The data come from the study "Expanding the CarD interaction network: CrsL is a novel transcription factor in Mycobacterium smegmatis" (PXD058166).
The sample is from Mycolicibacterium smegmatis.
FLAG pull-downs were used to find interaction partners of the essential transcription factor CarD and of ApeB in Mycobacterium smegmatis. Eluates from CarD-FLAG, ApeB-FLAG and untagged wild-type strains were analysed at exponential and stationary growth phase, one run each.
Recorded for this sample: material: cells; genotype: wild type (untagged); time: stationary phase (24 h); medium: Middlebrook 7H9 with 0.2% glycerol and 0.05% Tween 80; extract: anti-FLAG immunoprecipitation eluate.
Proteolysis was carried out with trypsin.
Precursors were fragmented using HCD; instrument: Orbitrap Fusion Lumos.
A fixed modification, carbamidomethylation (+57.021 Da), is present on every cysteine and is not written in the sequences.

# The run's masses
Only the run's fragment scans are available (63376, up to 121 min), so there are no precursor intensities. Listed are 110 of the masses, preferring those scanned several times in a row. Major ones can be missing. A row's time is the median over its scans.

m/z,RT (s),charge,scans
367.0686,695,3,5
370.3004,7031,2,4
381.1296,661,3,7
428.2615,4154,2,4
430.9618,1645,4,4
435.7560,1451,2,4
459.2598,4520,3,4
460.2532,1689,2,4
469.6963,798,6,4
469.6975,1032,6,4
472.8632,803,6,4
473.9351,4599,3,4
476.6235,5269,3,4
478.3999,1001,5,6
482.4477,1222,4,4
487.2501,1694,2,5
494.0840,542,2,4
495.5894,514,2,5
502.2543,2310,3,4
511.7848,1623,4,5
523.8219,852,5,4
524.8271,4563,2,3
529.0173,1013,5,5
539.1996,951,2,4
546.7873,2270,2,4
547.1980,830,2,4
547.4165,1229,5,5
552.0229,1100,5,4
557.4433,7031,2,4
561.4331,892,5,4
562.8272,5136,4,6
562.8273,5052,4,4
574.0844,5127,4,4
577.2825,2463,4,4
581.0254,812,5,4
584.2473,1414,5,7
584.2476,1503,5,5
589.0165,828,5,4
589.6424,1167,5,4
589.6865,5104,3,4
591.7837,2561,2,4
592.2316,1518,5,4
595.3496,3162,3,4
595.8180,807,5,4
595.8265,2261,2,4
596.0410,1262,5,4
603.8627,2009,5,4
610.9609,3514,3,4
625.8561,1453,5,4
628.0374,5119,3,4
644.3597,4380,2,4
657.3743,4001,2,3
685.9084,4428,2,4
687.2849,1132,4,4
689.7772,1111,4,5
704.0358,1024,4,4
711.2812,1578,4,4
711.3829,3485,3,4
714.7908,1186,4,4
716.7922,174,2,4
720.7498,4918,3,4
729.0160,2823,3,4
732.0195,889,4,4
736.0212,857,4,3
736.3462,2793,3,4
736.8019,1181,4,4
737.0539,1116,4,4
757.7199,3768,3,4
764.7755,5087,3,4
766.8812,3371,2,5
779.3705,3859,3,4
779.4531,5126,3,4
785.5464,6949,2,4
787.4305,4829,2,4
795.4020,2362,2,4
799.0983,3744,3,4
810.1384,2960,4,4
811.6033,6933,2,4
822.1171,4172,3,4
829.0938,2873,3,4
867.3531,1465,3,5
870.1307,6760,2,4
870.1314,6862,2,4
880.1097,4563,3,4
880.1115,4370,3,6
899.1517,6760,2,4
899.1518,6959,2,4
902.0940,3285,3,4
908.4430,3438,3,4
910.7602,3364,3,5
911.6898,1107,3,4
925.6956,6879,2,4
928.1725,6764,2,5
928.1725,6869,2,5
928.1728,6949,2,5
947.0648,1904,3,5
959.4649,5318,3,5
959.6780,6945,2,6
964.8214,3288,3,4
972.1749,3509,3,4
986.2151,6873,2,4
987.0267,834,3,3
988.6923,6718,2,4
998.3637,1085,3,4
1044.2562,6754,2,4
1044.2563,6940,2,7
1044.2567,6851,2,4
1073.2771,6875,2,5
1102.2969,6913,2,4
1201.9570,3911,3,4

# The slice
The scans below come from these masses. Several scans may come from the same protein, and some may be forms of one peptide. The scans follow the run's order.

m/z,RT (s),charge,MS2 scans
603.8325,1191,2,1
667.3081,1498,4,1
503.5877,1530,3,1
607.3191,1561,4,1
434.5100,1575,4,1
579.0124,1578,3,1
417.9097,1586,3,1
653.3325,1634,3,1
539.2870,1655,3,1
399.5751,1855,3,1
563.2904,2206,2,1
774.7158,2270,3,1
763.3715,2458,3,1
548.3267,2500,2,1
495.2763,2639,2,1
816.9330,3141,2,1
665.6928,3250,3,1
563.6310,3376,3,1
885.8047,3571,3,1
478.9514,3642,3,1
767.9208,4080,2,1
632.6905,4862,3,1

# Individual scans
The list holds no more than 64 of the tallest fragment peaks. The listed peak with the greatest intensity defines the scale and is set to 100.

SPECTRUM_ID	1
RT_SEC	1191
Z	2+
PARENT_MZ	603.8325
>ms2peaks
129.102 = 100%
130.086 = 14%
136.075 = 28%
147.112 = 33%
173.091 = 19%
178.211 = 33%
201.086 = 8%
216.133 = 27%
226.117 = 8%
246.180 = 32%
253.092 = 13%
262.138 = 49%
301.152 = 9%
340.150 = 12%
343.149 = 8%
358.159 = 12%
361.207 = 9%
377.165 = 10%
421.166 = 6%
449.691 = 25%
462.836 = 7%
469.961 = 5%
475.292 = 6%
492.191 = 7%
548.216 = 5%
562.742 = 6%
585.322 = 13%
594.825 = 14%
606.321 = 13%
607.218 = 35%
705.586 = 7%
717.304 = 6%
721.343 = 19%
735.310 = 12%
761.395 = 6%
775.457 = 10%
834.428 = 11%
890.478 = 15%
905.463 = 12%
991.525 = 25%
Identified fragments:
129.10  y1-H2O
130.09  y1-NH3
147.11  y1
216.13  b2
246.18  y2
594.83  precursor-H2O^2
775.46  y7
890.48  y8
991.53  y9
Sequence: SKTDISDITVK - confident, 99%

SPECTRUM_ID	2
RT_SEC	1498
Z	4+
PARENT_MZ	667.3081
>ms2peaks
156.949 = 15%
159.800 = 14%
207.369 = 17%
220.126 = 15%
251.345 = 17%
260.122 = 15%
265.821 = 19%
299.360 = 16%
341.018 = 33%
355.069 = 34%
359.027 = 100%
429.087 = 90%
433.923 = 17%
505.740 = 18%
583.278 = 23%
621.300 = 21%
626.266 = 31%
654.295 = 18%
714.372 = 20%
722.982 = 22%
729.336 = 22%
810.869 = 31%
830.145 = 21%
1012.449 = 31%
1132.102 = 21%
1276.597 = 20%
Identified fragments:
621.30  y10^2
626.27  y4
729.34  y12^2
810.87  y13^2
1012.45  y8
Sequence: AGTERPFTGEYTDTKTEGVYQCR - tentative, 60%

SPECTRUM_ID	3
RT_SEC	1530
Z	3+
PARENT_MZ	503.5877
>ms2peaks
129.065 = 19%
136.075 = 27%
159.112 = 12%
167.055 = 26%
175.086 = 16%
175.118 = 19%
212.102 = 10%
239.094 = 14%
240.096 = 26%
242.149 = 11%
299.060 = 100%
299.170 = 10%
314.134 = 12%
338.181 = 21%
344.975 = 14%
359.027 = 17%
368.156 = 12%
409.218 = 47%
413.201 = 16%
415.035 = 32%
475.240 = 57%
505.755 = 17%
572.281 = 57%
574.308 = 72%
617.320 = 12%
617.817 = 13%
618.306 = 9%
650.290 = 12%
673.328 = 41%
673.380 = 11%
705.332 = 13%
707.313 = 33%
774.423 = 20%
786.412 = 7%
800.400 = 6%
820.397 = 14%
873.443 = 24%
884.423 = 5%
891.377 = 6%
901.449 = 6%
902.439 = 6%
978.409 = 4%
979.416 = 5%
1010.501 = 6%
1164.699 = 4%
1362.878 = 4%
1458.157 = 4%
Identified fragments:
136.08  imm(Y)
175.12  y1
240.10  b2-H2O
338.18  y2
368.16  b3-H2O
409.22  y3
505.76  y8^2
572.28  y4
617.32  y10-H2O^2
617.82  y10-NH3^2
673.33  y5
705.33  b6-H2O
786.41  y6
873.44  y7
1010.50  y8
Sequence: EQQLHSLTYAYR - confident, 99%

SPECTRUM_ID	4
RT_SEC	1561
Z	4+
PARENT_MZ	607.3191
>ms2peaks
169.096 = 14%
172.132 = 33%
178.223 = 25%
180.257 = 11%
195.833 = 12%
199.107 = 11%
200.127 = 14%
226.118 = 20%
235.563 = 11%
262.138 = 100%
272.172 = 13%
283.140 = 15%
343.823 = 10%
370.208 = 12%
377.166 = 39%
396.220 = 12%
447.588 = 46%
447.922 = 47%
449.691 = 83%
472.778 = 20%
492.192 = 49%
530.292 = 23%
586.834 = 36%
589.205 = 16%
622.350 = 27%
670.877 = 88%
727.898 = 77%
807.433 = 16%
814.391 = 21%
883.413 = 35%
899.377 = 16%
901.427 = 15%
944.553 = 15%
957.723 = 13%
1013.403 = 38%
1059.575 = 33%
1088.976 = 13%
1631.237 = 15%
Identified fragments:
169.10  b2-NH3
226.12  internal GPA
272.17  y2
283.14  internal AGGP
370.21  b4
447.59  y13^3
447.92  y13^3 13C
472.78  y9^2
530.29  y10^2
586.83  y11^2
622.35  y12^2
670.88  y13^2
727.90  y15^2
814.39  b8
883.41  b9-H2O
901.43  b9
944.55  y9
1059.58  y10
Sequence: KGSPVTDESAGGPALDGTATTKLPR - fairly confident, 90%

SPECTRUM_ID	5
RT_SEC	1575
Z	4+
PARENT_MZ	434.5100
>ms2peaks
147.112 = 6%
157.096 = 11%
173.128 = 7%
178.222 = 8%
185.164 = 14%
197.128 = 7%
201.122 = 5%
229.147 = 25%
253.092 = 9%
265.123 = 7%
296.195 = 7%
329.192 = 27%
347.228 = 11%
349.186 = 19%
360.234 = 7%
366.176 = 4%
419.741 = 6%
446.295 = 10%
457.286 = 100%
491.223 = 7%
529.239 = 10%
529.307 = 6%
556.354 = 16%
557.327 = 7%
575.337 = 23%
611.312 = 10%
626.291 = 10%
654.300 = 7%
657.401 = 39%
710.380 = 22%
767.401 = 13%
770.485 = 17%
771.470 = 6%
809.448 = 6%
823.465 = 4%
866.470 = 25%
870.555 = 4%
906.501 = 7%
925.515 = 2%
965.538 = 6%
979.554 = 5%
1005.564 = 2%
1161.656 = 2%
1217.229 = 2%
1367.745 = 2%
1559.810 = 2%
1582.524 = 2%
Identified fragments:
147.11  y1
157.10  b2
173.13  internal TV-CO
197.13  internal PV
201.12  internal TV
229.15  y4^2
296.20  internal PVV
360.23  y3
457.29  y4
556.35  y5
657.40  y6
767.40  b9
770.49  y7
866.47  b10
965.54  b11
1161.66  b13-H2O
Sequence: VGVGGDKGPVVLTVPGRK - confident, 99%
Further peaks fit a co-eluting peptide: YLHDPVEVTVK, 3+, precursor 433.90. Ions: y3 347.23, y4 446.30, b4 529.24, y5 575.34, b5 626.29

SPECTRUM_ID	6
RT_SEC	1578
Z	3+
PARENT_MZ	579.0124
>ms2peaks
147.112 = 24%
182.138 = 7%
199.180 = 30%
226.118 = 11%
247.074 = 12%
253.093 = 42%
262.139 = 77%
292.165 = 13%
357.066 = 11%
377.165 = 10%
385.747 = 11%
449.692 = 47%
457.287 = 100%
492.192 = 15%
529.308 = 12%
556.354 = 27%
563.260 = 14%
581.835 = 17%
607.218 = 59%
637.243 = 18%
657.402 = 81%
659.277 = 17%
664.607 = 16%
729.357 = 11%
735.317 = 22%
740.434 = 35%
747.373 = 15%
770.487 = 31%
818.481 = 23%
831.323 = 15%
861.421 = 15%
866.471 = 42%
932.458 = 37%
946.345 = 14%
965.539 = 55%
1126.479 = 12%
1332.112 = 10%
The same neutral mass as scan 5, at another charge and at about the same time. Recurring here: scan 5's b10, b11, y1, y4, y5, y6 and y7.
Identified fragments:
147.11  y1
385.75  y7^2
457.29  y4
556.35  y5
657.40  y6
740.43  y15^2
770.49  y7
818.48  y17^2
866.47  b10
965.54  b11
Sequence: VGVGGDKGPVVLTVPGRK - fairly confident, 90%

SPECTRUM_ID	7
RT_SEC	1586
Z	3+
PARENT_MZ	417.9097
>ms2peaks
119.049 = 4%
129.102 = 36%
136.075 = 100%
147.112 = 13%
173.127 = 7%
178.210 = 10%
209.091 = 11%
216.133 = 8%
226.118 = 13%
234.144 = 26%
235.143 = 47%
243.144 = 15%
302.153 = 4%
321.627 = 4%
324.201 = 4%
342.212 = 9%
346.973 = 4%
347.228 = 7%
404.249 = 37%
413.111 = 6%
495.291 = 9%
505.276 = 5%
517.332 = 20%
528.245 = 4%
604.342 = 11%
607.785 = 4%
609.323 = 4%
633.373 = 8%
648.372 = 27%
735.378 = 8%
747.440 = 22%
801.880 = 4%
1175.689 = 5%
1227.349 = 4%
Identified fragments:
129.10  y1-H2O
136.08  imm(Y)
147.11  y1
216.13  y2-H2O
234.14  y2
235.14  a2
243.14  internal NK
302.15  internal MIG
342.21  internal VNK
347.23  y3
404.25  y4
495.29  y9^2
505.28  b4
517.33  y5
604.34  b5
648.37  y6
735.38  b6
747.44  y7
Sequence: YVNKVMIGLSK - confident, 99%

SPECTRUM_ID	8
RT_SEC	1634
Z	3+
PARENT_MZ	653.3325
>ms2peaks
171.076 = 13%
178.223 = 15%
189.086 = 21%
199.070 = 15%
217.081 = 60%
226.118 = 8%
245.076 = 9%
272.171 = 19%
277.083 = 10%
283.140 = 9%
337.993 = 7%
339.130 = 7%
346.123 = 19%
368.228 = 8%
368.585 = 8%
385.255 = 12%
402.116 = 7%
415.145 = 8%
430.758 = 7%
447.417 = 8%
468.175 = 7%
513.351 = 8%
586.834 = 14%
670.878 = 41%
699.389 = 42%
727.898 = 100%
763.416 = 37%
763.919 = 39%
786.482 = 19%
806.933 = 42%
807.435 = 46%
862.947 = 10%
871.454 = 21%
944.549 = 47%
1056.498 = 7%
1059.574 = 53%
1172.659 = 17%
Compared with scan 4, this peptide measures about 468.27 Da lighter. Shared peaks include that scan's y2, y9, y10, y11^2, y13^2 and y15^2. Shifted by that mass: scan 4's b8 to 346.12 (b3 here).
Identified fragments:
189.09  a2
199.07  b2-H2O
217.08  b2
226.12  internal GPA
245.08  internal DE
272.17  y2
283.14  internal AGGP
346.12  b3
368.23  y3-NH3
385.26  y3
415.15  b4-H2O
513.35  y4
586.83  y11^2
670.88  y13^2
699.39  y14^2
727.90  y15^2
763.42  y16^2
763.92  y16^2 13C
786.48  y7
806.93  y17^2
807.44  y17^2 13C
862.95  y18-NH3^2
871.45  y18^2
944.55  y9
1059.57  y10
1172.66  y11
Sequence: TDESAGGPALDGTATTKLPR - confident, 99%

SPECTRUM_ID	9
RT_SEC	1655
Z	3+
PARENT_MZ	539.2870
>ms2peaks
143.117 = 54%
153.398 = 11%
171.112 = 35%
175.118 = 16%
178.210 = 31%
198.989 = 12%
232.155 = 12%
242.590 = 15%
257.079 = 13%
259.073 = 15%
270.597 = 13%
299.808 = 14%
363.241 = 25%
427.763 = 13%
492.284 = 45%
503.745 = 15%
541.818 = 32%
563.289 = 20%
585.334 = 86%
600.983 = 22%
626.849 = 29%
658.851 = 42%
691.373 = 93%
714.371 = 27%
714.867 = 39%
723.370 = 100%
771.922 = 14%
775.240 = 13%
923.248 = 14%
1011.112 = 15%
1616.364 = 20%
Identified fragments:
143.12  a2
171.11  b2
175.12  y1
363.24  y6^2
427.76  y7^2
492.28  y8^2
541.82  y9^2
585.33  y10^2
626.85  y11-CH4SO^2
658.85  y11^2
691.37  y12-CH4SO^2
714.37  y12-H2O^2
714.87  y12-H2O^2 13C
723.37  y12^2
Sequence: AVEM[Oxidation]SVEEARPLLR - confident, 99%

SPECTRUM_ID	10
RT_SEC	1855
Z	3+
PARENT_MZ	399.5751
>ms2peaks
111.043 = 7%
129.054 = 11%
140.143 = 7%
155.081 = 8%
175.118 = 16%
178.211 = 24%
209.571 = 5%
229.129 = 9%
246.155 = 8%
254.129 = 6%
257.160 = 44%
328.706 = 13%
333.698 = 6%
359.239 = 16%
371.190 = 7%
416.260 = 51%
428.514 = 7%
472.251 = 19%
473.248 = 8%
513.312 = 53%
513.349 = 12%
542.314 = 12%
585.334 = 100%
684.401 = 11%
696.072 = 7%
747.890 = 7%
Identified fragments:
155.08  internal PG
175.12  y1
229.13  y2-NH3
246.16  y2
257.16  y5^2
333.70  b6-H2O^2
359.24  y3
416.26  y4
472.25  internal SRLD
513.31  y5
542.31  y10^2
585.33  b5
684.40  b6
Sequence: LSRLDVPGIAR - confident, 99%

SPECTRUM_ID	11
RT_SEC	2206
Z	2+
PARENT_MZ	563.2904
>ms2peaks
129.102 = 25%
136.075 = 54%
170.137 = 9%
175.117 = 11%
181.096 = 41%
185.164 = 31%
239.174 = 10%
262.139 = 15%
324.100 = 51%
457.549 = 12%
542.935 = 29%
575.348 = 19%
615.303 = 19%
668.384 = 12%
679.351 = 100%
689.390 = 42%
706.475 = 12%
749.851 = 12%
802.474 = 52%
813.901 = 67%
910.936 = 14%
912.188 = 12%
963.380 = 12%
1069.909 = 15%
Identified fragments:
136.08  imm(Y)
175.12  y1
324.10  b2
575.35  y5
689.39  y6
802.47  y7
Sequence: YCINSISLR - fairly confident, 90%

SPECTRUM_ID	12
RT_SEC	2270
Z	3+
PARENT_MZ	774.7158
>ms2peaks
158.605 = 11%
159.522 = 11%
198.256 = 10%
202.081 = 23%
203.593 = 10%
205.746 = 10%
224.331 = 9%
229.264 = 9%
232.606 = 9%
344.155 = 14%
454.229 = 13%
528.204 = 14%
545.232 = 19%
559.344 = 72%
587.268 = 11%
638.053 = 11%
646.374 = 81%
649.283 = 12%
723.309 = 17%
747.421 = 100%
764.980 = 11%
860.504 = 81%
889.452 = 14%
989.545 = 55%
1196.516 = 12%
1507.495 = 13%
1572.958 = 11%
Identified fragments:
202.08  internal NS
344.16  b4
528.20  b6-NH3
545.23  b6
559.34  y5
587.27  internal PSSLSD
646.37  y6
747.42  y7
860.50  y8
889.45  y17^2
989.55  y9
Sequence: AANSNSPSSLSDTTELTSPTTLK - fairly confident, 90%

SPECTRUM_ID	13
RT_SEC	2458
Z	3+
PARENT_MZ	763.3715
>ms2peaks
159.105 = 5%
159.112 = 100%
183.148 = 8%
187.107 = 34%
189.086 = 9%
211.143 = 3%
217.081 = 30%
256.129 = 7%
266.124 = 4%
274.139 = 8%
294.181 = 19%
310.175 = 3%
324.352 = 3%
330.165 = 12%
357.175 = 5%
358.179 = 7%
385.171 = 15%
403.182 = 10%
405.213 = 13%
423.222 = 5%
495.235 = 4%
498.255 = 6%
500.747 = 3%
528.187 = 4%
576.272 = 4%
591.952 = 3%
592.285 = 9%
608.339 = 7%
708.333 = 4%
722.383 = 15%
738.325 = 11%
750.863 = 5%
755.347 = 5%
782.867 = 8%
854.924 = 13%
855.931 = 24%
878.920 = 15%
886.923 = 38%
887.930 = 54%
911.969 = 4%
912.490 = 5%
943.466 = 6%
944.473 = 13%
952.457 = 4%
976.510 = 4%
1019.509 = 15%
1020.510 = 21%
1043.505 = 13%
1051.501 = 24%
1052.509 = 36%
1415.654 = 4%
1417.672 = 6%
Identified fragments:
423.22  y8^2
500.75  b9^2
708.33  b7-NH3
944.47  y9
1051.50  y19^2
1417.67  y13-H2O
Sequence: ADDPLRGQFQTDVARDAADAR - tentative, 45%

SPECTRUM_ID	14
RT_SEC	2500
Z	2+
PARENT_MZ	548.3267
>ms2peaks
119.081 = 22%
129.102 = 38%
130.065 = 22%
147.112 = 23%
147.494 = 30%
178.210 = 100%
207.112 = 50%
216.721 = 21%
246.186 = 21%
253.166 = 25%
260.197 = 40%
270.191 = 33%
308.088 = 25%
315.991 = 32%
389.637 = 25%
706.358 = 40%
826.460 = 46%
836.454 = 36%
Identified fragments:
129.10  y1-H2O
147.11  y1
253.17  b2-NH3
260.20  y2
270.19  b2
826.46  y6
836.45  b6
Sequence: IRPPWWLK - fairly confident, 90%

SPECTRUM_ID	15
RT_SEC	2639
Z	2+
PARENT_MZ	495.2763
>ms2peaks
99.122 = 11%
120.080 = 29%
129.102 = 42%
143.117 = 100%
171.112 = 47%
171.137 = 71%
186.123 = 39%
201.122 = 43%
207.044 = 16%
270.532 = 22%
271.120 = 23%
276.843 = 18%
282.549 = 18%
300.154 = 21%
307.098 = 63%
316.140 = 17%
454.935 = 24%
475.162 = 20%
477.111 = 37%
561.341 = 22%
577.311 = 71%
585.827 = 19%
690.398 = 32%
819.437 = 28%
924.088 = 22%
Identified fragments:
143.12  a2
171.11  b2
300.15  b3
577.31  y5
690.40  y6
819.44  y7
Sequence: GIELGTLMR - fairly confident, 90%

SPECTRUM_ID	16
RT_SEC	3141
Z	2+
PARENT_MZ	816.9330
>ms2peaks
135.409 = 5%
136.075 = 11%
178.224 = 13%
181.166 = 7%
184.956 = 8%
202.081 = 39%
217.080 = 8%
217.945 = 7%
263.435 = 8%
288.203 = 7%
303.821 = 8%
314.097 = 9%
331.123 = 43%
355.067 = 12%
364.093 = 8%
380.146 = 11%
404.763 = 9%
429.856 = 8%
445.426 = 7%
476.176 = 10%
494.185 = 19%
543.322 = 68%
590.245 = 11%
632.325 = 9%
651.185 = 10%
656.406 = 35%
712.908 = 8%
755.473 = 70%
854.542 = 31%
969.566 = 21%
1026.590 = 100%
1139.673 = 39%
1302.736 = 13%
Identified fragments:
136.08  imm(Y)
202.08  b2
217.08  internal SE
288.20  y2
314.10  b3-NH3
331.12  b3
380.15  internal SEY
476.18  b4-H2O
494.19  b4
543.32  y5
590.25  b5-NH3
656.41  y6
755.47  y7
854.54  y8
969.57  y9
1026.59  y10
1139.67  y11
1302.74  y12
Sequence: NSEYLGDVVLPASIR - confident, 99%

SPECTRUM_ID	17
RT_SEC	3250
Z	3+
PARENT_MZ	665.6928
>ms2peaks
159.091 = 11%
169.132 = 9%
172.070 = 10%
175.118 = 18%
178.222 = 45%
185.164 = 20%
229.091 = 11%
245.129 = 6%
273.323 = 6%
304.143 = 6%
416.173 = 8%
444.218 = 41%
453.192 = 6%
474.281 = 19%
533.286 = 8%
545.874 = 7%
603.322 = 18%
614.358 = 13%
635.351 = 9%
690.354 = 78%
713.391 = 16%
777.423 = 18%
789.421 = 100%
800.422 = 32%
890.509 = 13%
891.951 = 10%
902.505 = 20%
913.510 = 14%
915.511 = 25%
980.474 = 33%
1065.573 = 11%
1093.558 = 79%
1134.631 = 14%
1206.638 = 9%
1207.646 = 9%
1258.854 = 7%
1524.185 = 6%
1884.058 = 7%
Identified fragments:
159.09  imm(W)
175.12  y1
185.16  a2
474.28  y3
603.32  y4
635.35  b6
690.35  y5
789.42  y6
891.95  y17^2
902.51  y7
980.47  b11
1093.56  b12
1206.64  b13
1207.65  b13 13C
Sequence: VLDVAHSGSGGLIVSEWIR - confident, 99%
Further peaks fit a co-eluting peptide: NGGWLSGLVPGDR, 2+, precursor 664.34. Ions: b2 172.07, b3 229.09, y4 444.22, y7 713.39, y8 800.42, y9 913.51

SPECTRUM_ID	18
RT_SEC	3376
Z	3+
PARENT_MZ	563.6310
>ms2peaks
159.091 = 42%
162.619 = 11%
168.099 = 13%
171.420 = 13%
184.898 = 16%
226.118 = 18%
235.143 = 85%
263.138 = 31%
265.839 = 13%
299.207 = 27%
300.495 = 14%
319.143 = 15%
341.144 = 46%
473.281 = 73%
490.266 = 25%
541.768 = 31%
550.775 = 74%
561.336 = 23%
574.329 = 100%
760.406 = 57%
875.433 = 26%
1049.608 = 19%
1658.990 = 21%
Identified fragments:
159.09  imm(W)
226.12  internal PGA
235.14  a2
263.14  b2
341.14  internal PGAD
473.28  y4
541.77  y10-H2O^2
550.78  y10^2
574.33  y5
760.41  y6
875.43  y7
Sequence: YVVGGLPGADWTANLR - fairly confident, 90%

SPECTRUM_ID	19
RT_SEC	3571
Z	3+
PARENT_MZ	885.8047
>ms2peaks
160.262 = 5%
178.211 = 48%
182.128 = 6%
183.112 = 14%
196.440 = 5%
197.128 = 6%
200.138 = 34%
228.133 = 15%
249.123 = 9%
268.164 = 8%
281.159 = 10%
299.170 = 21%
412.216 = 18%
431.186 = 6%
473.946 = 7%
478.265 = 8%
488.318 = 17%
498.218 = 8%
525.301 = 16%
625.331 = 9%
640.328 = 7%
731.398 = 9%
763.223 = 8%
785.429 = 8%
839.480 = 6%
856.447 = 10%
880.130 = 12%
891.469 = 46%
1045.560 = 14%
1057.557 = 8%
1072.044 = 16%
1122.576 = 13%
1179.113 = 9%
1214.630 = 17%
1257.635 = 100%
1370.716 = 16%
Identified fragments:
200.14  a2
228.13  b2
249.12  internal TF
281.16  b3-H2O
299.17  b3
412.22  internal PDAK
488.32  y4
525.30  internal PDAKL
731.40  y6
785.43  y14^2
856.45  b8-H2O
880.13  precursor-NH3^3
891.47  y16^2
1045.56  y9
1072.04  y19^2
1122.58  y20^2
1179.11  y21^2
1214.63  y22^2
1257.64  y11
1370.72  y12
Sequence: QVALTFVDPDAKLPDSQVQDILSR - fairly confident, 90%

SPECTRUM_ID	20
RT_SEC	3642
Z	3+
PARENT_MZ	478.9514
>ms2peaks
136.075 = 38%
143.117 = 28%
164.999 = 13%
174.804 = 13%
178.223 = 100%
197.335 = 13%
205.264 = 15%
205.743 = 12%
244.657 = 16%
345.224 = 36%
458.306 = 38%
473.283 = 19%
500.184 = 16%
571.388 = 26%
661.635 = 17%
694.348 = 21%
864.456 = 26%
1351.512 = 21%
Identified fragments:
143.12  a2
345.22  y3
458.31  y4
571.39  y5
694.35  b7
864.46  b9
Sequence: GLSVHEAVALLLGR - fairly confident, 90%

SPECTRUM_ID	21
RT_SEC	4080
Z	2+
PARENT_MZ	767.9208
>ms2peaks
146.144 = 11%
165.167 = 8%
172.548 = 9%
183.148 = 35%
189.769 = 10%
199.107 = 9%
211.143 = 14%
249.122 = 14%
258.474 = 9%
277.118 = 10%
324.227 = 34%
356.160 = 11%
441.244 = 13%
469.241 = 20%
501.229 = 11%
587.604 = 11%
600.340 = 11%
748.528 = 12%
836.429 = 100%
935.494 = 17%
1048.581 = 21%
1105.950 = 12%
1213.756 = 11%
Identified fragments:
183.15  internal PI-CO
199.11  internal PT
211.14  internal PI
249.12  a2
277.12  b2
324.23  internal PIL
356.16  b3-H2O
469.24  b4-H2O
600.34  b5
836.43  y8
935.49  y9
1048.58  y10
Sequence: EFPILVPTGVGFMK - fairly confident, 90%

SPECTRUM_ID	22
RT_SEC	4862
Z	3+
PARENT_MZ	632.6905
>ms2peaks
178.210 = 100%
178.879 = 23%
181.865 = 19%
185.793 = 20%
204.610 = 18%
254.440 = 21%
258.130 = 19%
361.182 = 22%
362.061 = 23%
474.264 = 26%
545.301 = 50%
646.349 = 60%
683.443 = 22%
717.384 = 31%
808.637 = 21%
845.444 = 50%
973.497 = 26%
Identified fragments:
361.18  y3
474.26  y4
545.30  y5
646.35  y6
717.38  y7
845.44  y8
973.50  y9
Sequence: SAPTLLNLLQQATAIADR - fairly confident, 90%

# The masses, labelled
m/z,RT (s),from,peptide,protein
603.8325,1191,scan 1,SKTDISDITVK,"Integral membrane protein MviN, putative (A0R7I5)"
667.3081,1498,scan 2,AGTERPFTGEYTDTKTEGVYQCR (uncertain),"peptide-methionine (R)-S-oxide reductase (I7FK99), if the peptide is right"
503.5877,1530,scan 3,EQQLHSLTYAYR,rplT
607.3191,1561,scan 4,KGSPVTDESAGGPALDGTATTKLPR,"Integral membrane protein MviN, putative (A0R7I5)"
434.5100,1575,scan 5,VGVGGDKGPVVLTVPGRK,Cell entry (Mce) related family protein (I7F7I0)
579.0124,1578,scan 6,VGVGGDKGPVVLTVPGRK,Cell entry (Mce) related family protein (I7F7I0)
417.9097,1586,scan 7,YVNKVMIGLSK,Cell entry (Mce) related family protein (I7F7I0)
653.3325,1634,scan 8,TDESAGGPALDGTATTKLPR,"Integral membrane protein MviN, putative (A0R7I5)"
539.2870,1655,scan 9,AVEM[Oxidation]SVEEARPLLR,Cell entry (Mce) related family protein (I7F7I0)
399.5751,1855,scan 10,LSRLDVPGIAR,"Integral membrane protein MviN, putative (A0R7I5)"
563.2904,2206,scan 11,YCINSISLR,peptide-methionine (R)-S-oxide reductase (I7FK99)
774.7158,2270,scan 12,AANSNSPSSLSDTTELTSPTTLK,"Integral membrane protein MviN, putative (A0R7I5)"
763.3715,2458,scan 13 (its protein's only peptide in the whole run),ADDPLRGQFQTDVARDAADAR (only a guess),"Uncharacterized protein (I7FRP8), if the peptide is right (rests on one peptide)"
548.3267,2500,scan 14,IRPPWWLK,Cell entry (Mce) related family protein (I7F7I0)
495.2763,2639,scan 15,GIELGTLMR,gpsA
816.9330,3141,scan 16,NSEYLGDVVLPASIR,gpsA
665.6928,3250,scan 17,VLDVAHSGSGGLIVSEWIR,"Integral membrane protein MviN, putative (A0R7I5)"
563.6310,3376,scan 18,YVVGGLPGADWTANLR,Cell entry (Mce) related family protein (I7F7I0)
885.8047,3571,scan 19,QVALTFVDPDAKLPDSQVQDILSR,"Integral membrane protein MviN, putative (A0R7I5)"
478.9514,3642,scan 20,GLSVHEAVALLLGR,gpsA
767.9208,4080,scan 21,EFPILVPTGVGFMK,Cell entry (Mce) related family protein (I7F7I0)
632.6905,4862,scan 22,SAPTLLNLLQQATAIADR,"Integral membrane protein MviN, putative (A0R7I5)"

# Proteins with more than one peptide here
- Scans 1, 4, 8, 10, 12, 17, 19 and 22: 8 peptides of Integral membrane protein MviN, putative (MSMEG_6929, A0R7I5). These scans cover residues 634-658, 765-788, 792-821, 959-976, 1150-1172 and 1203-1213 of its 1216 residues.
- Scans 5, 6, 7, 9, 14, 18 and 21: 6 peptides of Cell entry (Mce) related family protein (MSMEI_1045, I7F7I0). These scans cover residues 10-46, 65-80 and 98-125 of its 153 residues.
- Scans 15, 16 and 20: 3 peptides of Glycerol-3-phosphate dehydrogenase [NAD(P)+] (gpsA, A0QUZ5). These scans cover residues 45-59, 106-114 and 313-326 of its 331 residues.